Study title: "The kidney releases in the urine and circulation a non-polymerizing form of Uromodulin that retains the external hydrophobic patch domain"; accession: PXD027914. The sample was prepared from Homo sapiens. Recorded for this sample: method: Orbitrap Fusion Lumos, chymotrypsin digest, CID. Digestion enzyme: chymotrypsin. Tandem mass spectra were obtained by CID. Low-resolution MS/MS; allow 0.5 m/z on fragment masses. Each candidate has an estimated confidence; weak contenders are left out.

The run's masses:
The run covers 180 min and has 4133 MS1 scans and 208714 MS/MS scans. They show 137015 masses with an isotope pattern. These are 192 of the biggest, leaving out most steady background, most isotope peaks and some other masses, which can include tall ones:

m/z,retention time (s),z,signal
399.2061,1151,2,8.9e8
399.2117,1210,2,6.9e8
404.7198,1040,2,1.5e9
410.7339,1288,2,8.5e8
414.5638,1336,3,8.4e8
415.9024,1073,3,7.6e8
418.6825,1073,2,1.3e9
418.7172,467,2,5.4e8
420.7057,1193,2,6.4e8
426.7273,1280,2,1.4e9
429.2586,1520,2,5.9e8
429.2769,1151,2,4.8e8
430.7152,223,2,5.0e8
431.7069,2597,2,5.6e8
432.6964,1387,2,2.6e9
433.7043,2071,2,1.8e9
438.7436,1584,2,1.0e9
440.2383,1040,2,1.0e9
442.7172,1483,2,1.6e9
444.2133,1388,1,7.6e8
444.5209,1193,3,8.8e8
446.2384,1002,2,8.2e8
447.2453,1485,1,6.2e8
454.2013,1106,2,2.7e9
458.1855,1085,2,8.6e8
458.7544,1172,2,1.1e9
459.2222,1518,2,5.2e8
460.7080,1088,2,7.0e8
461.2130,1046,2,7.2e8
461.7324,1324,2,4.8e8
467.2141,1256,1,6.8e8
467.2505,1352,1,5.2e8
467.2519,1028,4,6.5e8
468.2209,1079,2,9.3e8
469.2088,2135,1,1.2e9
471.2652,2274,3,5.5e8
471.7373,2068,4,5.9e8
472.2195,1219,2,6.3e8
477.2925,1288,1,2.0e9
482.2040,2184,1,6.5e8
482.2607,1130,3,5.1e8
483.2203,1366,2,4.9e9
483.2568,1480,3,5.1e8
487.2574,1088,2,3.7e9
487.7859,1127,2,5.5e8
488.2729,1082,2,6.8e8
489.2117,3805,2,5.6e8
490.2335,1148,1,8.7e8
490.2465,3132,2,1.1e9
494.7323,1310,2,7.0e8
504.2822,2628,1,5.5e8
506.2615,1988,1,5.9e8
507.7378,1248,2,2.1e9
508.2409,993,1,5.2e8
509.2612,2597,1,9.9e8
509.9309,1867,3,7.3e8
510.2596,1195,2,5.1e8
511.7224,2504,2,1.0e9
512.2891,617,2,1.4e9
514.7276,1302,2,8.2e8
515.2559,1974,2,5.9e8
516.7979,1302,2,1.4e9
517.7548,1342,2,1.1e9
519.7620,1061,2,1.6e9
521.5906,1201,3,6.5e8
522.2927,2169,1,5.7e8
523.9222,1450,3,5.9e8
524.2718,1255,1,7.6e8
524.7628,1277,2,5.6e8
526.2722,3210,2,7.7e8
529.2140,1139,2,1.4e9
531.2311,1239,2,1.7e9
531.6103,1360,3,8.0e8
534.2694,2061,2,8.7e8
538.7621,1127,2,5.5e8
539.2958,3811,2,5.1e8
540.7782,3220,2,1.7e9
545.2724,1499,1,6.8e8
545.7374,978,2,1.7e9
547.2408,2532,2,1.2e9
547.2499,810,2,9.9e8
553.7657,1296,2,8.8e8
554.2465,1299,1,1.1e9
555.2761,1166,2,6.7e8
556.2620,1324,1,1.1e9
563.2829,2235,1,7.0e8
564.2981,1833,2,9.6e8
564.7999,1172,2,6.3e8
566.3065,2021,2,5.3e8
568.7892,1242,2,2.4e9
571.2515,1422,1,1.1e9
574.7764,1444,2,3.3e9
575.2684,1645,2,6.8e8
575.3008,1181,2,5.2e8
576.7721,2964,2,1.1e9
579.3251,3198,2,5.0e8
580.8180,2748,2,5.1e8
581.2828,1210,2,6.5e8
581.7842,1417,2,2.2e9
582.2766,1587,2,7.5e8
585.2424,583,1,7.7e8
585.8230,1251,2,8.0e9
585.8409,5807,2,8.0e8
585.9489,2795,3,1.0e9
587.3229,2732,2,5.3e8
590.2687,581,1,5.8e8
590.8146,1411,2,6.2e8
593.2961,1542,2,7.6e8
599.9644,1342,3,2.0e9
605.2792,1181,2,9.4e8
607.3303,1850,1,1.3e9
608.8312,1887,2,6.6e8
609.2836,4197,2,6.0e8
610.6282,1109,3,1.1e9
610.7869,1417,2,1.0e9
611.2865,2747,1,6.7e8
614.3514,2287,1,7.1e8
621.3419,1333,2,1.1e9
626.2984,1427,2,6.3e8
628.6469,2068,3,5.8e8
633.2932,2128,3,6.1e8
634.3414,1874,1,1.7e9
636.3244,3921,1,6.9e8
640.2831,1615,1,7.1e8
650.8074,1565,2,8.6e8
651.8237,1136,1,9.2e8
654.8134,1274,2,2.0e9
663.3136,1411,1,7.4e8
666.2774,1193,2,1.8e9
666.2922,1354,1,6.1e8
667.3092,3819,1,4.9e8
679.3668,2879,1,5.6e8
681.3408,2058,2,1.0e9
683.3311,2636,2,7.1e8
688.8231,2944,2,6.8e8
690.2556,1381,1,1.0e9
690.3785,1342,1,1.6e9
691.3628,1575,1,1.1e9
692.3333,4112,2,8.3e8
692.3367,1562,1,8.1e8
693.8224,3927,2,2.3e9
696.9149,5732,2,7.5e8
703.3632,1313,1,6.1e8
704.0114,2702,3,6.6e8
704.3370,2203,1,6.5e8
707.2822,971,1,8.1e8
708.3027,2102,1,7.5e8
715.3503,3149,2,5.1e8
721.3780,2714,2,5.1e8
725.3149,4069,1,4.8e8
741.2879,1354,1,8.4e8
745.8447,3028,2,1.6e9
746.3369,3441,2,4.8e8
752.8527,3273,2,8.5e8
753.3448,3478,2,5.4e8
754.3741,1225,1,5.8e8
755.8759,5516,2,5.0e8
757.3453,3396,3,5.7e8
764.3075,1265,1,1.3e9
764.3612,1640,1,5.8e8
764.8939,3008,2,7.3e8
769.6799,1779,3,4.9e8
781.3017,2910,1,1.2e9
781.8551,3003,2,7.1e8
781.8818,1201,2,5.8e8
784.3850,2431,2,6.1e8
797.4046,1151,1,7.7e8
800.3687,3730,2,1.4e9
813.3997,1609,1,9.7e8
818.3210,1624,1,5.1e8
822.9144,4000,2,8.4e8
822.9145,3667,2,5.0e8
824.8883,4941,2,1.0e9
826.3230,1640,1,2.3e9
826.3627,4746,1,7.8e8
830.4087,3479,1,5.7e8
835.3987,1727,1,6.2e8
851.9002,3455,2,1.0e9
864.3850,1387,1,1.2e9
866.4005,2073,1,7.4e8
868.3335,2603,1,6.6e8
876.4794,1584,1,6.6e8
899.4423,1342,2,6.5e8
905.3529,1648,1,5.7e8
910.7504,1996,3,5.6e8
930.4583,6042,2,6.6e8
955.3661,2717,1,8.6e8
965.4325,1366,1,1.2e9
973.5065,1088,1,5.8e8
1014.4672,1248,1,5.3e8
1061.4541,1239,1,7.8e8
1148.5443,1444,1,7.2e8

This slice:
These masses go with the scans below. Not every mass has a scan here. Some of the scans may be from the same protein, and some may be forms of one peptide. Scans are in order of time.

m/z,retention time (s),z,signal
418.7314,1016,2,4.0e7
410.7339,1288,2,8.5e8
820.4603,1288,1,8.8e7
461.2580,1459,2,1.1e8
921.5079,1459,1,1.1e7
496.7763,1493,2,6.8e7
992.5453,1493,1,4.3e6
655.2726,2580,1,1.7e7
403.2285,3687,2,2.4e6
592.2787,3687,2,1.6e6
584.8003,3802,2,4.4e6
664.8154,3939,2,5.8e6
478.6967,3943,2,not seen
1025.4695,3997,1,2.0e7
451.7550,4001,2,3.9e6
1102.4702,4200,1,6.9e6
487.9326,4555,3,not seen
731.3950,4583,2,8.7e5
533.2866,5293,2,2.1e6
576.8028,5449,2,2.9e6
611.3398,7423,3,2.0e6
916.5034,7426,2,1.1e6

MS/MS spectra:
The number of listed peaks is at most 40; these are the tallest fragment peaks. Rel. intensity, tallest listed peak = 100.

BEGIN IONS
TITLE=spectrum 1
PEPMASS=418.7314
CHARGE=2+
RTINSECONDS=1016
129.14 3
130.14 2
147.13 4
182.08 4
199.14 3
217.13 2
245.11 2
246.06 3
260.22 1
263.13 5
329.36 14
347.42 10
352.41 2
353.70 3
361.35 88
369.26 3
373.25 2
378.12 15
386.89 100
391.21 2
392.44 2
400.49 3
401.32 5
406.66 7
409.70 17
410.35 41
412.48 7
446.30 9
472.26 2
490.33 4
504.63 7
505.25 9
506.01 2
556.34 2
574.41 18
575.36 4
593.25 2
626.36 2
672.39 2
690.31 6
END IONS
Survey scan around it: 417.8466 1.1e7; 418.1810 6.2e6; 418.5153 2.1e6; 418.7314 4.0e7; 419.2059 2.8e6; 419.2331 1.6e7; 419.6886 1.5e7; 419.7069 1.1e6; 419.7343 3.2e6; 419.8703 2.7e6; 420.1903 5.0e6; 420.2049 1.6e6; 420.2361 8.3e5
Peptide: DM[Oxidation]KVSLK, almost certain
From: Uromodulin (UMOD, P07911)
Peak labels:
147.13,y1
260.22,y2
347.42,y3
446.30,y4
574.41,y5
361.35,y6²⁺
263.13,b2
391.21,b3
490.33,b4
690.31,b6
129.14,y1-H2O
329.36,y3-H2O
556.34,y5-H2O
245.11,b2-H2O
373.25,b3-H2O
472.26,b4-H2O
672.39,b6-H2O
409.70,p-H2O²⁺
575.36,y5+i

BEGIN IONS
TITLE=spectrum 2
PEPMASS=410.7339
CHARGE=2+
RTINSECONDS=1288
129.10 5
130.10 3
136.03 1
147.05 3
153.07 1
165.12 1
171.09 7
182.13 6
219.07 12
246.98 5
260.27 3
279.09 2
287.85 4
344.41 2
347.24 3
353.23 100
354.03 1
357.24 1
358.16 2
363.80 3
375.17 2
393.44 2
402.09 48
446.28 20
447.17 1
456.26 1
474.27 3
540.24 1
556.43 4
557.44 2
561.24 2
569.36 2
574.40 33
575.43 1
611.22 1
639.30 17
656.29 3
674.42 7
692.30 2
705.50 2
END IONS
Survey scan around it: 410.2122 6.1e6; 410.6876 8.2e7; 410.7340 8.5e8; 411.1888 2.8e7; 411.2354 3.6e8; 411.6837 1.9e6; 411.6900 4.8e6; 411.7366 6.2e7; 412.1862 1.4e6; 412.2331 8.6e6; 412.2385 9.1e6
Against scan 1, the neutral mass is about 16.00 Da lighter. The peaks in common include that scan's y1, y2, y4 and y5. Shifted by that mass, divided by the ion's charge: that scan's b2 to 246.98, b4 to 474.27, b6 to 674.42, y6²⁺ to 353.23.
Peptide: DMKVSLK, almost certain
From: Uromodulin (UMOD, P07911)
Peak labels:
147.05,y1
260.27,y2
446.28,y4
574.40,y5
287.85,y5²⁺
353.23,y6²⁺
246.98,b2
474.27,b4
674.42,b6
129.10,y1-H2O
556.43,y5-H2O
656.29,b6-H2O
219.07,a2
402.09,p-H2O²⁺
447.17,y4+i
575.43,y5+i

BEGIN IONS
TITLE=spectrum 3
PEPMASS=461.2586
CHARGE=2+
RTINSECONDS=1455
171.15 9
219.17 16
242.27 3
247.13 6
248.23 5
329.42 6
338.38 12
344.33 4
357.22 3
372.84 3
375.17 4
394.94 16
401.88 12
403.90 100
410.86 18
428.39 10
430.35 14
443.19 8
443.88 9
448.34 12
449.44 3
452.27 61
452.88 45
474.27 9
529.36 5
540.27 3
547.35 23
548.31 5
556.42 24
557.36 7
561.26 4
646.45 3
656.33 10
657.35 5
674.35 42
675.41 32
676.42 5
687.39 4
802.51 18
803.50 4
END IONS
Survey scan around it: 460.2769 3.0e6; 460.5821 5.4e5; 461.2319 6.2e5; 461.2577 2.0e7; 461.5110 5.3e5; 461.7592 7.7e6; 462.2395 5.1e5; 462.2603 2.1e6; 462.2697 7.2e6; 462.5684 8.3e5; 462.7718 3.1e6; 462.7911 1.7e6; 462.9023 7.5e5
Compared with scan 2, this peptide measures about 101.05 Da heavier. The peaks in common include that scan's b2, b4 and b6. Moved by the same mass, divided by the ion's charge: that scan's y1 to 248.23 (y2 here), y4 to 547.35 (y5 here), y5²⁺ to 338.38 (y6²⁺ here), y6²⁺ to 403.90 (y7²⁺ here).
Peptide: DMKVSLKT, almost certain
From: Uromodulin (UMOD, P07911)
Peak labels:
248.23,y2
448.34,y4
547.35,y5
338.38,y6²⁺
403.90,y7²⁺
247.13,b2
375.17,b3
474.27,b4
561.26,b5
674.35,b6
802.51,b7
401.88,b7²⁺
344.33,y3-NH3
430.35,y4-H2O
529.36,y5-H2O
394.94,y7-H2O²⁺
357.22,b3-H2O
656.33,b6-H2O
219.17,a2
646.45,a6
452.27,p-H2O²⁺
449.44,y4+i
548.31,y5+i
803.50,b7+i

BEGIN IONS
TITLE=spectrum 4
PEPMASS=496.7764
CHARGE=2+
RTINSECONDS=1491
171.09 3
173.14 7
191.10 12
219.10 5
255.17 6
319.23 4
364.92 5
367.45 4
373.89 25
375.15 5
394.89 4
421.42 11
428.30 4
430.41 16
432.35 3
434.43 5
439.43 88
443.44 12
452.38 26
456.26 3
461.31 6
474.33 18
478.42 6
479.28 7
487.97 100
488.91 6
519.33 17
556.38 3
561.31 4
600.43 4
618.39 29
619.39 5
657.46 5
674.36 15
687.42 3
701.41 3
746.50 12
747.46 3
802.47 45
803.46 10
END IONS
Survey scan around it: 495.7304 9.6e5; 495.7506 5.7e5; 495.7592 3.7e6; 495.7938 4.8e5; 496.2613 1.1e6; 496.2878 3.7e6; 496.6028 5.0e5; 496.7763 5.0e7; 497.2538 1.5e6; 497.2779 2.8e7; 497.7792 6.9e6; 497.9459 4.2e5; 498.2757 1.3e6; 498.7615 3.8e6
Relative to scan 3, the neutral mass is about 71.04 Da heavier. Shared peaks include scan 3's b3, b4, b5, b6 and b7. Shifted by that mass, divided by the ion's charge: that scan's y2 to 319.23 (y3 here), y4 to 519.33 (y5 here), y5 to 618.39 (y6 here), y6²⁺ to 373.89 (y7²⁺ here), y7²⁺ to 439.43 (y8²⁺ here).
Peptide: DMKVSLKTA, almost certain
From: Uromodulin (UMOD, P07911)
Peak labels:
191.10,y2
319.23,y3
432.35,y4
519.33,y5
618.39,y6
746.50,y7
373.89,y7²⁺
439.43,y8²⁺
375.15,b3
474.33,b4
561.31,b5
674.36,b6
802.47,b7
452.38,b8²⁺
173.14,y2-H2O
600.43,y6-H2O
430.41,y8-H2O²⁺
456.26,b4-H2O
657.46,b6-NH3
443.44,b8-H2O²⁺
219.10,a2
487.97,p-H2O²⁺
619.39,y6+i
747.46,y7+i
803.46,b7+i

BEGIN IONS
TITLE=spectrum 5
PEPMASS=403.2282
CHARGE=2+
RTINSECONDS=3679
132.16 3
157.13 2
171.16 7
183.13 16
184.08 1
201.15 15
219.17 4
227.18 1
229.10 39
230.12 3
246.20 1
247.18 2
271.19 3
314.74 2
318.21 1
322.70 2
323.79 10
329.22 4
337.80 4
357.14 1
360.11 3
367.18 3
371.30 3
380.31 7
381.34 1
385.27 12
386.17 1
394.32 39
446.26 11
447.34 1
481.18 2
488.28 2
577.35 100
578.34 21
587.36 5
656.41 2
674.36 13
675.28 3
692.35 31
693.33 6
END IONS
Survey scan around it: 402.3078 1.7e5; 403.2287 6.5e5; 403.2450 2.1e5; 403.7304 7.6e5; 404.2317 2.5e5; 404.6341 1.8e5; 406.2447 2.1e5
Peptide: LDMKVSL, almost certain
From: Uromodulin (UMOD, P07911) (or a close relative)
Peak labels:
132.16,y1
219.17,y2
318.21,y3
446.26,y4
577.35,y5
692.35,y6
229.10,b2
360.11,b3
488.28,b4
587.36,b5
674.36,b6
656.41,b6-H2O
201.15,a2 or y2-H2O
394.32,p-H2O²⁺
447.34,y4+i
578.34,y5+i
693.33,y6+i

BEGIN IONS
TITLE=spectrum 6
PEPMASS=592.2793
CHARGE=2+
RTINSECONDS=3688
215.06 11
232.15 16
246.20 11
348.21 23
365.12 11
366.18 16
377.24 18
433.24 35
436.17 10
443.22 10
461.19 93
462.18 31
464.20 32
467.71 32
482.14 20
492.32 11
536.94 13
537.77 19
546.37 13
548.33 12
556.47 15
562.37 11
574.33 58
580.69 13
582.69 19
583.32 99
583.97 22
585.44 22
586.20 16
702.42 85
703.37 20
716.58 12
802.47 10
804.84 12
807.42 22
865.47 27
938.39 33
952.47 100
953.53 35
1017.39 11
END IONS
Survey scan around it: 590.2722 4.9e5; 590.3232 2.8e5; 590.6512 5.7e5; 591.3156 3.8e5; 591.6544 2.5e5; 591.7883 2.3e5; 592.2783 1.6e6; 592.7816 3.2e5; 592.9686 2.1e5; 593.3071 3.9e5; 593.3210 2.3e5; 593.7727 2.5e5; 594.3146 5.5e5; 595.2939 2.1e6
Peptide: AC[Carbamidomethyl]SYPLDMKV, almost certain
From: Uromodulin (UMOD, P07911)
Peak labels:
246.20,y2
377.24,y3
492.32,y4
702.42,y6
865.47,y7
433.24,y7²⁺
952.47,y8
232.15,b2
482.14,b4
807.42,b7
938.39,b8
464.20,b4-H2O
583.32,p-H2O²⁺
703.37,y6+i
953.53,y8+i

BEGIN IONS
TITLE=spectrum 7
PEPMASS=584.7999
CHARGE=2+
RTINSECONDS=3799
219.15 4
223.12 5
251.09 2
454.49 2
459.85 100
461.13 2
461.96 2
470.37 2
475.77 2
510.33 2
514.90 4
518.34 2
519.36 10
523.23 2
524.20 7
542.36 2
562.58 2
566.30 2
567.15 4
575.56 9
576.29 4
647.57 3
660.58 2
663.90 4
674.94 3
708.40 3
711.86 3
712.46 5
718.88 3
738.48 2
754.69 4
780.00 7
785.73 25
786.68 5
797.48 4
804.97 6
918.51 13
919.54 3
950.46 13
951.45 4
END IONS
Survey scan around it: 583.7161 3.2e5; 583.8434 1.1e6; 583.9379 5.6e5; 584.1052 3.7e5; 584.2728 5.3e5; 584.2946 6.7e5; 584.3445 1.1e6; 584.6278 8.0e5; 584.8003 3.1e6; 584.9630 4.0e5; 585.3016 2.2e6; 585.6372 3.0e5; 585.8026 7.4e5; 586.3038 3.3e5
Peptide: SYPLDM[Oxidation]KVSL, almost certain
From: Uromodulin (UMOD, P07911)
Peak labels:
219.15,y2
708.40,y6
918.51,y8
459.85,y8²⁺
251.09,b2
950.46,b8
519.36,b9²⁺
223.12,a2
575.56,p-H2O²⁺
919.54,y8+i
951.45,b8+i

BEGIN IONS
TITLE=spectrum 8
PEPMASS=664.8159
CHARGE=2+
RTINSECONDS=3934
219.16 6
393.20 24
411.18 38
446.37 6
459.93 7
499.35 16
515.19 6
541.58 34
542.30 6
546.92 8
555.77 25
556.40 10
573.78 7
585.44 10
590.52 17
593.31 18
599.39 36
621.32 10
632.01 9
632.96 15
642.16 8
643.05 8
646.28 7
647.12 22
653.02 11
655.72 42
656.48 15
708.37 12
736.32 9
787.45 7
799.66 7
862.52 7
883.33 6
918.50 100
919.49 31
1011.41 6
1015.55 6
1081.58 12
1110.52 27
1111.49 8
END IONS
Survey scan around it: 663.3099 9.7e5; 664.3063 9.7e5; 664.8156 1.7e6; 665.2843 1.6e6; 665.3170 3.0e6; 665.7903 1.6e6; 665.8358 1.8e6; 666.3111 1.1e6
Relative to scan 7, the neutral mass is about 160.03 Da heavier. Shared peaks include scan 7's y2, y6, y8 and y8²⁺. Shifted by that mass, divided by the ion's charge: that scan's b2 to 411.18 (b3 here), b8 to 1110.52 (b9 here), b9²⁺ to 599.39 (b10²⁺ here).
Peptide: C[Carbamidomethyl]SYPLDM[Oxidation]KVSL, almost certain
From: Uromodulin (UMOD, P07911)
Peak labels:
219.16,y2
446.37,y4
593.31,y5
708.37,y6
918.50,y8
459.93,y8²⁺
1081.58,y9
541.58,y9²⁺
411.18,b3
621.32,b5
736.32,b6
883.33,b7
1011.41,b8
1110.52,b9
555.77,b9²⁺
599.39,b10²⁺
393.20,b3-H2O
655.72,p-H2O²⁺
919.49,y8+i
1111.49,b9+i

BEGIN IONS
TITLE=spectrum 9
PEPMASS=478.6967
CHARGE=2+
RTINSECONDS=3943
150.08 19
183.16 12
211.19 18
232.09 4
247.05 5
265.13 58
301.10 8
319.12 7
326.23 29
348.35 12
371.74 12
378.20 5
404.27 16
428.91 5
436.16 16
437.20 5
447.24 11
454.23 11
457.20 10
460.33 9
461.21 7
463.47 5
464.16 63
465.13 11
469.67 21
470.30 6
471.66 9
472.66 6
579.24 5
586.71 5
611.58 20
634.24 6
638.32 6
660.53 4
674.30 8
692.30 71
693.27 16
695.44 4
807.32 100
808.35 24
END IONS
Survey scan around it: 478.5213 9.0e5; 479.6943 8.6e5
Compared with scan 6, this peptide measures about 227.17 Da lighter. The peaks in common include that scan's b2 and b7. Shifted by that mass: scan 6's y3 to 150.08 (y1 here), y4 to 265.13 (y2 here), y7 to 638.32 (y5 here).
Peptide: AC[Carbamidomethyl]SYPLDM, almost certain
From: Uromodulin (UMOD, P07911)
Peak labels:
150.08,y1
265.13,y2
378.20,y3
638.32,y5
232.09,b2
319.12,b3
579.24,b5
692.30,b6
807.32,b7
247.05,y2-H2O
457.20,y4-H2O
301.10,b3-H2O
464.16,b4-H2O
674.30,b6-H2O
454.23,a4
469.67,p-H2O²⁺
465.13,b4-H2O+i
693.27,b6+i
808.35,b7+i

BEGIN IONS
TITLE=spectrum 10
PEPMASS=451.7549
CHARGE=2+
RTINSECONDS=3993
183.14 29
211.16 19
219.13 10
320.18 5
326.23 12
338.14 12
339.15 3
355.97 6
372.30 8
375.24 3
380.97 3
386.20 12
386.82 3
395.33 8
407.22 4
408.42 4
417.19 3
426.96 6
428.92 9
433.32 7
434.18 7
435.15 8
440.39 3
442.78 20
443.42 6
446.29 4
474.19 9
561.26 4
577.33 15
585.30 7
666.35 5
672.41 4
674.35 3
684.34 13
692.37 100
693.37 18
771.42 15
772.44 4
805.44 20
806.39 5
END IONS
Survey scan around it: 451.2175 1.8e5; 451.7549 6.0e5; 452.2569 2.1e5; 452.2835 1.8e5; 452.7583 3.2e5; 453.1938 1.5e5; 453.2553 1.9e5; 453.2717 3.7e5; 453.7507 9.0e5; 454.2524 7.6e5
Against scan 5, this peptide measures about 97.05 Da heavier. Recurring here: scan 5's y2, y4, y5 and y6. Shifted by that mass: that scan's b2 to 326.23 (b3 here), b4 to 585.30 (b5 here), b5 to 684.34 (b6 here), b6 to 771.42 (b7 here).
Peptide: PLDMKVSL, almost certain
From: Uromodulin (UMOD, P07911) (or a close relative)
Peak labels:
219.13,y2
446.29,y4
577.33,y5
692.37,y6
805.44,y7
211.16,b2
326.23,b3
585.30,b5
684.34,b6
771.42,b7
386.20,b7²⁺
674.35,y6-H2O
666.35,b6-H2O
183.14,a2
442.78,p-H2O²⁺
693.37,y6+i
772.44,b7+i
806.39,y7+i

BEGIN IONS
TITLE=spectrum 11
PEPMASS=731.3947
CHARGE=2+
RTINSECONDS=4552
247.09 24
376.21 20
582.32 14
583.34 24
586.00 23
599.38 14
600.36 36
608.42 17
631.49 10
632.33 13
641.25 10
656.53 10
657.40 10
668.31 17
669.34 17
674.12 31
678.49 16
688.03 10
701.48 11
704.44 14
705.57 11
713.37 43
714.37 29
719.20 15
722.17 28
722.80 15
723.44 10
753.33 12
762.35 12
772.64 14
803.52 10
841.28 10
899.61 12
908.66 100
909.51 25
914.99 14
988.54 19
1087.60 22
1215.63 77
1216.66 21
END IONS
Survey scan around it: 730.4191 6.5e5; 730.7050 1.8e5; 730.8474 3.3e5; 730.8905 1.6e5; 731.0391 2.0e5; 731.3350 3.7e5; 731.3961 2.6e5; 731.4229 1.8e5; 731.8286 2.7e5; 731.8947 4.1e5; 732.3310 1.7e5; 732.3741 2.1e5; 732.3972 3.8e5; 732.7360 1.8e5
Peptide: DMKVSLKTALQPM, almost certain
From: Uromodulin (UMOD, P07911)
Peak labels:
988.54,y9
674.12,y12²⁺
247.09,y2 or b2
599.38,y11-H2O²⁺ or b11-H2O²⁺
608.42,y11²⁺ or b11²⁺
1087.60,y10 or b10
1215.63,y11 or b11
722.17,p-H2O²⁺

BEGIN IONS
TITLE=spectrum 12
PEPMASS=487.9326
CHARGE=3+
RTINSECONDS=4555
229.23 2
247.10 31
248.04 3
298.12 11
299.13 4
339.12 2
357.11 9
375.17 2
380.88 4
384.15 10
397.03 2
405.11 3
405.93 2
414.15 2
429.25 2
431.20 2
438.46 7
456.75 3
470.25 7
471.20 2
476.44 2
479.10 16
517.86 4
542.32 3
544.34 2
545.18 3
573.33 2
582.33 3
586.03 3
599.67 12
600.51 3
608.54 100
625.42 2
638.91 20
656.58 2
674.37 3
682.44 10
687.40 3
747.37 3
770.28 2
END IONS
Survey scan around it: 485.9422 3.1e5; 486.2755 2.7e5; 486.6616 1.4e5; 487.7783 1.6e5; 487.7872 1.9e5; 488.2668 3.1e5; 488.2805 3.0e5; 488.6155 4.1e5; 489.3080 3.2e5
Peptide: DMKVSLKTALQPM, almost certain
From: Uromodulin (UMOD, P07911)
Peak labels:
674.37,b6
470.25,y4-H2O
542.32,y5-NH3
247.10,y2 or b2
357.11,b3-H2O or y3-H2O
608.54,y11²⁺ or b11²⁺
471.20,y4-H2O+i

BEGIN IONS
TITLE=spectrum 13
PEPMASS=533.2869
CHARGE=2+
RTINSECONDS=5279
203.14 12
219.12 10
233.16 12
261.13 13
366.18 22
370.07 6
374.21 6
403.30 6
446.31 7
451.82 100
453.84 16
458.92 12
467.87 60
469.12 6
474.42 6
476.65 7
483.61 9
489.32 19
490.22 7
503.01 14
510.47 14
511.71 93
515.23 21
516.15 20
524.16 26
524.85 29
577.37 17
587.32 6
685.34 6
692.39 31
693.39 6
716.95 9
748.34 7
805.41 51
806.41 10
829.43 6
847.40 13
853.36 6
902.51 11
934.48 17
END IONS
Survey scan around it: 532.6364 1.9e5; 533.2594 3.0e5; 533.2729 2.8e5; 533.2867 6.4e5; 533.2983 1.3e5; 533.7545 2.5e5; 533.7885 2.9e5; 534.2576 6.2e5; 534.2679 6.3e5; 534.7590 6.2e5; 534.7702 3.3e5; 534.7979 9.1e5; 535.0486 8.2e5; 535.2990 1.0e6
Compared with scan 10, this peptide measures about 163.06 Da heavier. Recurring here: scan 10's y2, y4, y5, y6 and y7. Shifted by that mass: scan 10's b2 to 374.21 (b3 here), b3 to 489.32 (b4 here), b5 to 748.34 (b6 here), b6 to 847.40 (b7 here), b7 to 934.48 (b8 here).
Peptide: YPLDMKVSL, almost certain
From: Uromodulin (UMOD, P07911) (or a close relative)
Peak labels:
219.12,y2
446.31,y4
577.37,y5
692.39,y6
805.41,y7
403.30,y7²⁺
902.51,y8
451.82,y8²⁺
261.13,b2
374.21,b3
489.32,b4
748.34,b6
847.40,b7
934.48,b8
467.87,b8²⁺
829.43,b7-H2O
233.16,a2
524.16,p-H2O²⁺
490.22,b4+i
693.39,y6+i
806.41,y7+i

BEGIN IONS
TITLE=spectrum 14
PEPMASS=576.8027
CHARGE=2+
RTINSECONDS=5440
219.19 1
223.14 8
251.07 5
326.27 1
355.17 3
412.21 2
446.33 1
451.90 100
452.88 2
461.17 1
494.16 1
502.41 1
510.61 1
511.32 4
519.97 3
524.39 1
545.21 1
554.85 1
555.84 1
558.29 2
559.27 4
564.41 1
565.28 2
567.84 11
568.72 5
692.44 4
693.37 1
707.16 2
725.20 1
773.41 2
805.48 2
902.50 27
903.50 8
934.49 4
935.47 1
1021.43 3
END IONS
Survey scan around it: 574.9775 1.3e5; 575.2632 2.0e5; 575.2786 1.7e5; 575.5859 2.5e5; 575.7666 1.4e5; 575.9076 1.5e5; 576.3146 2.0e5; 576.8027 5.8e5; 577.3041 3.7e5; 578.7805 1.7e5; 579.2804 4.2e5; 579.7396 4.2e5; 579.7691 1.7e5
Against scan 7, the neutral mass is about 15.99 Da lighter. Recurring here: scan 7's b2 and y2. Shifted by that mass, divided by the ion's charge: that scan's b8 to 934.49, b9²⁺ to 511.32, y6 to 692.44, y8 to 902.50, y8²⁺ to 451.90.
Peptide: SYPLDMKVSL, almost certain
From: Uromodulin (UMOD, P07911)
Peak labels:
219.19,y2
446.33,y4
692.44,y6
902.50,y8
451.90,y8²⁺
251.07,b2
934.49,b8
1021.43,b9
511.32,b9²⁺
223.14,a2
567.84,p-H2O²⁺
693.37,y6+i
903.50,y8+i
935.47,b8+i

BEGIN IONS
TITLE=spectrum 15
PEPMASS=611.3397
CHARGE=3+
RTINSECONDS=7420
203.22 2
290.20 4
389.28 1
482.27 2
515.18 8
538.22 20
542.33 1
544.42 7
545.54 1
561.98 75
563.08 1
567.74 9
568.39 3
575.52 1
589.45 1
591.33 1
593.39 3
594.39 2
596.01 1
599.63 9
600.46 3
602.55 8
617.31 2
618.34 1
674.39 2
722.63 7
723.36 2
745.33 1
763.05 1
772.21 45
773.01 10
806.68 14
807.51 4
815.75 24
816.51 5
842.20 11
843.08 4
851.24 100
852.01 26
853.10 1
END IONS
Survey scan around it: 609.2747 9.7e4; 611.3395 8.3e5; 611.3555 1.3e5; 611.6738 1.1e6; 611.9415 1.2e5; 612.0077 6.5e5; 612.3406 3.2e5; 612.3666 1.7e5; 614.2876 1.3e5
Peptide: DMKVSLKTALQPMVSAL, highly likely
From: Uromodulin (UMOD, P07911)
Peak labels:
290.20,y3
722.63,b13²⁺
772.21,b14²⁺
515.18,b14³⁺
815.75,b15²⁺
851.24,b16²⁺
599.63,b11-H2O²⁺
806.68,b15-H2O²⁺
842.20,b16-H2O²⁺

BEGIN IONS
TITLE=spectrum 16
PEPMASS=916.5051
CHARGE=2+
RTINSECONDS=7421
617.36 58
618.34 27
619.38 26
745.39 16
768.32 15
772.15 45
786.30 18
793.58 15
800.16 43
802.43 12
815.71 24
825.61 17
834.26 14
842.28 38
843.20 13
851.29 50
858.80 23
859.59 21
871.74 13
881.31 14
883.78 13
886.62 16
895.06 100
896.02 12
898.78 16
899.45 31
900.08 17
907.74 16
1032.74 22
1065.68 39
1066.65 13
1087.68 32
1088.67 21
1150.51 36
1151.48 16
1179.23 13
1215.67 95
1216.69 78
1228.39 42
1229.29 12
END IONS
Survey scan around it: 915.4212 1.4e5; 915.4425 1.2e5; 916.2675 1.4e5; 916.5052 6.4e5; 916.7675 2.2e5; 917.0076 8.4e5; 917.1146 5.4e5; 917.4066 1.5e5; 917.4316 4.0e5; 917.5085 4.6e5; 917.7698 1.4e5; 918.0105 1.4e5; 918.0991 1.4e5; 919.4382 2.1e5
Peptide: DMKVSLKTALQPMVSAL, almost certain
From: Uromodulin (UMOD, P07911)
Peak labels:
617.36,y6
745.39,y7
793.58,y15²⁺
802.43,b7
1087.68,b10
1215.67,b11
772.15,b14²⁺
907.74,p-H2O²⁺
618.34,y6+i
1088.67,b10+i
1216.69,b11+i

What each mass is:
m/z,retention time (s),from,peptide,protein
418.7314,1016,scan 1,DM[Oxidation]KVSLK,UMOD
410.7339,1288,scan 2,DMKVSLK,UMOD
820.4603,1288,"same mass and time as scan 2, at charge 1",DMKVSLK,UMOD
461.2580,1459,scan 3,DMKVSLKT,UMOD
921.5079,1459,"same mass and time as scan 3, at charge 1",DMKVSLKT,UMOD
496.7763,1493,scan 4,DMKVSLKTA,UMOD
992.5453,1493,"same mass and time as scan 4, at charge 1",DMKVSLKTA,UMOD
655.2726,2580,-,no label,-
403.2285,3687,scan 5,LDMKVSL,UMOD (or a close relative)
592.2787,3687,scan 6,AC[Carbamidomethyl]SYPLDMKV,UMOD
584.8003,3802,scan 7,SYPLDM[Oxidation]KVSL,UMOD
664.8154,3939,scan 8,C[Carbamidomethyl]SYPLDM[Oxidation]KVSL,UMOD
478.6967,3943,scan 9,AC[Carbamidomethyl]SYPLDM,UMOD
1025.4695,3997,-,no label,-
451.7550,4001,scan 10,PLDMKVSL,UMOD (or a close relative)
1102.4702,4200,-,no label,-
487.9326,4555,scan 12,DMKVSLKTALQPM,UMOD
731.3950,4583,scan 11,DMKVSLKTALQPM,UMOD
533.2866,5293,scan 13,YPLDMKVSL,UMOD (or a close relative)
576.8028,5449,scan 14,SYPLDMKVSL,UMOD
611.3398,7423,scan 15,DMKVSLKTALQPMVSAL,UMOD
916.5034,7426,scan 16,DMKVSLKTALQPMVSAL,UMOD

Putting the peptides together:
- Scans 1, 2, 3, 4, 5, 6, 7, 8, 9, 10, 11, 12, 13, 14, 15 and 16: 12 peptides of Uromodulin (UMOD, P07911). These scans cover residues 424-446 of its 640 residues. 3 of the peptides could also come from a close relative.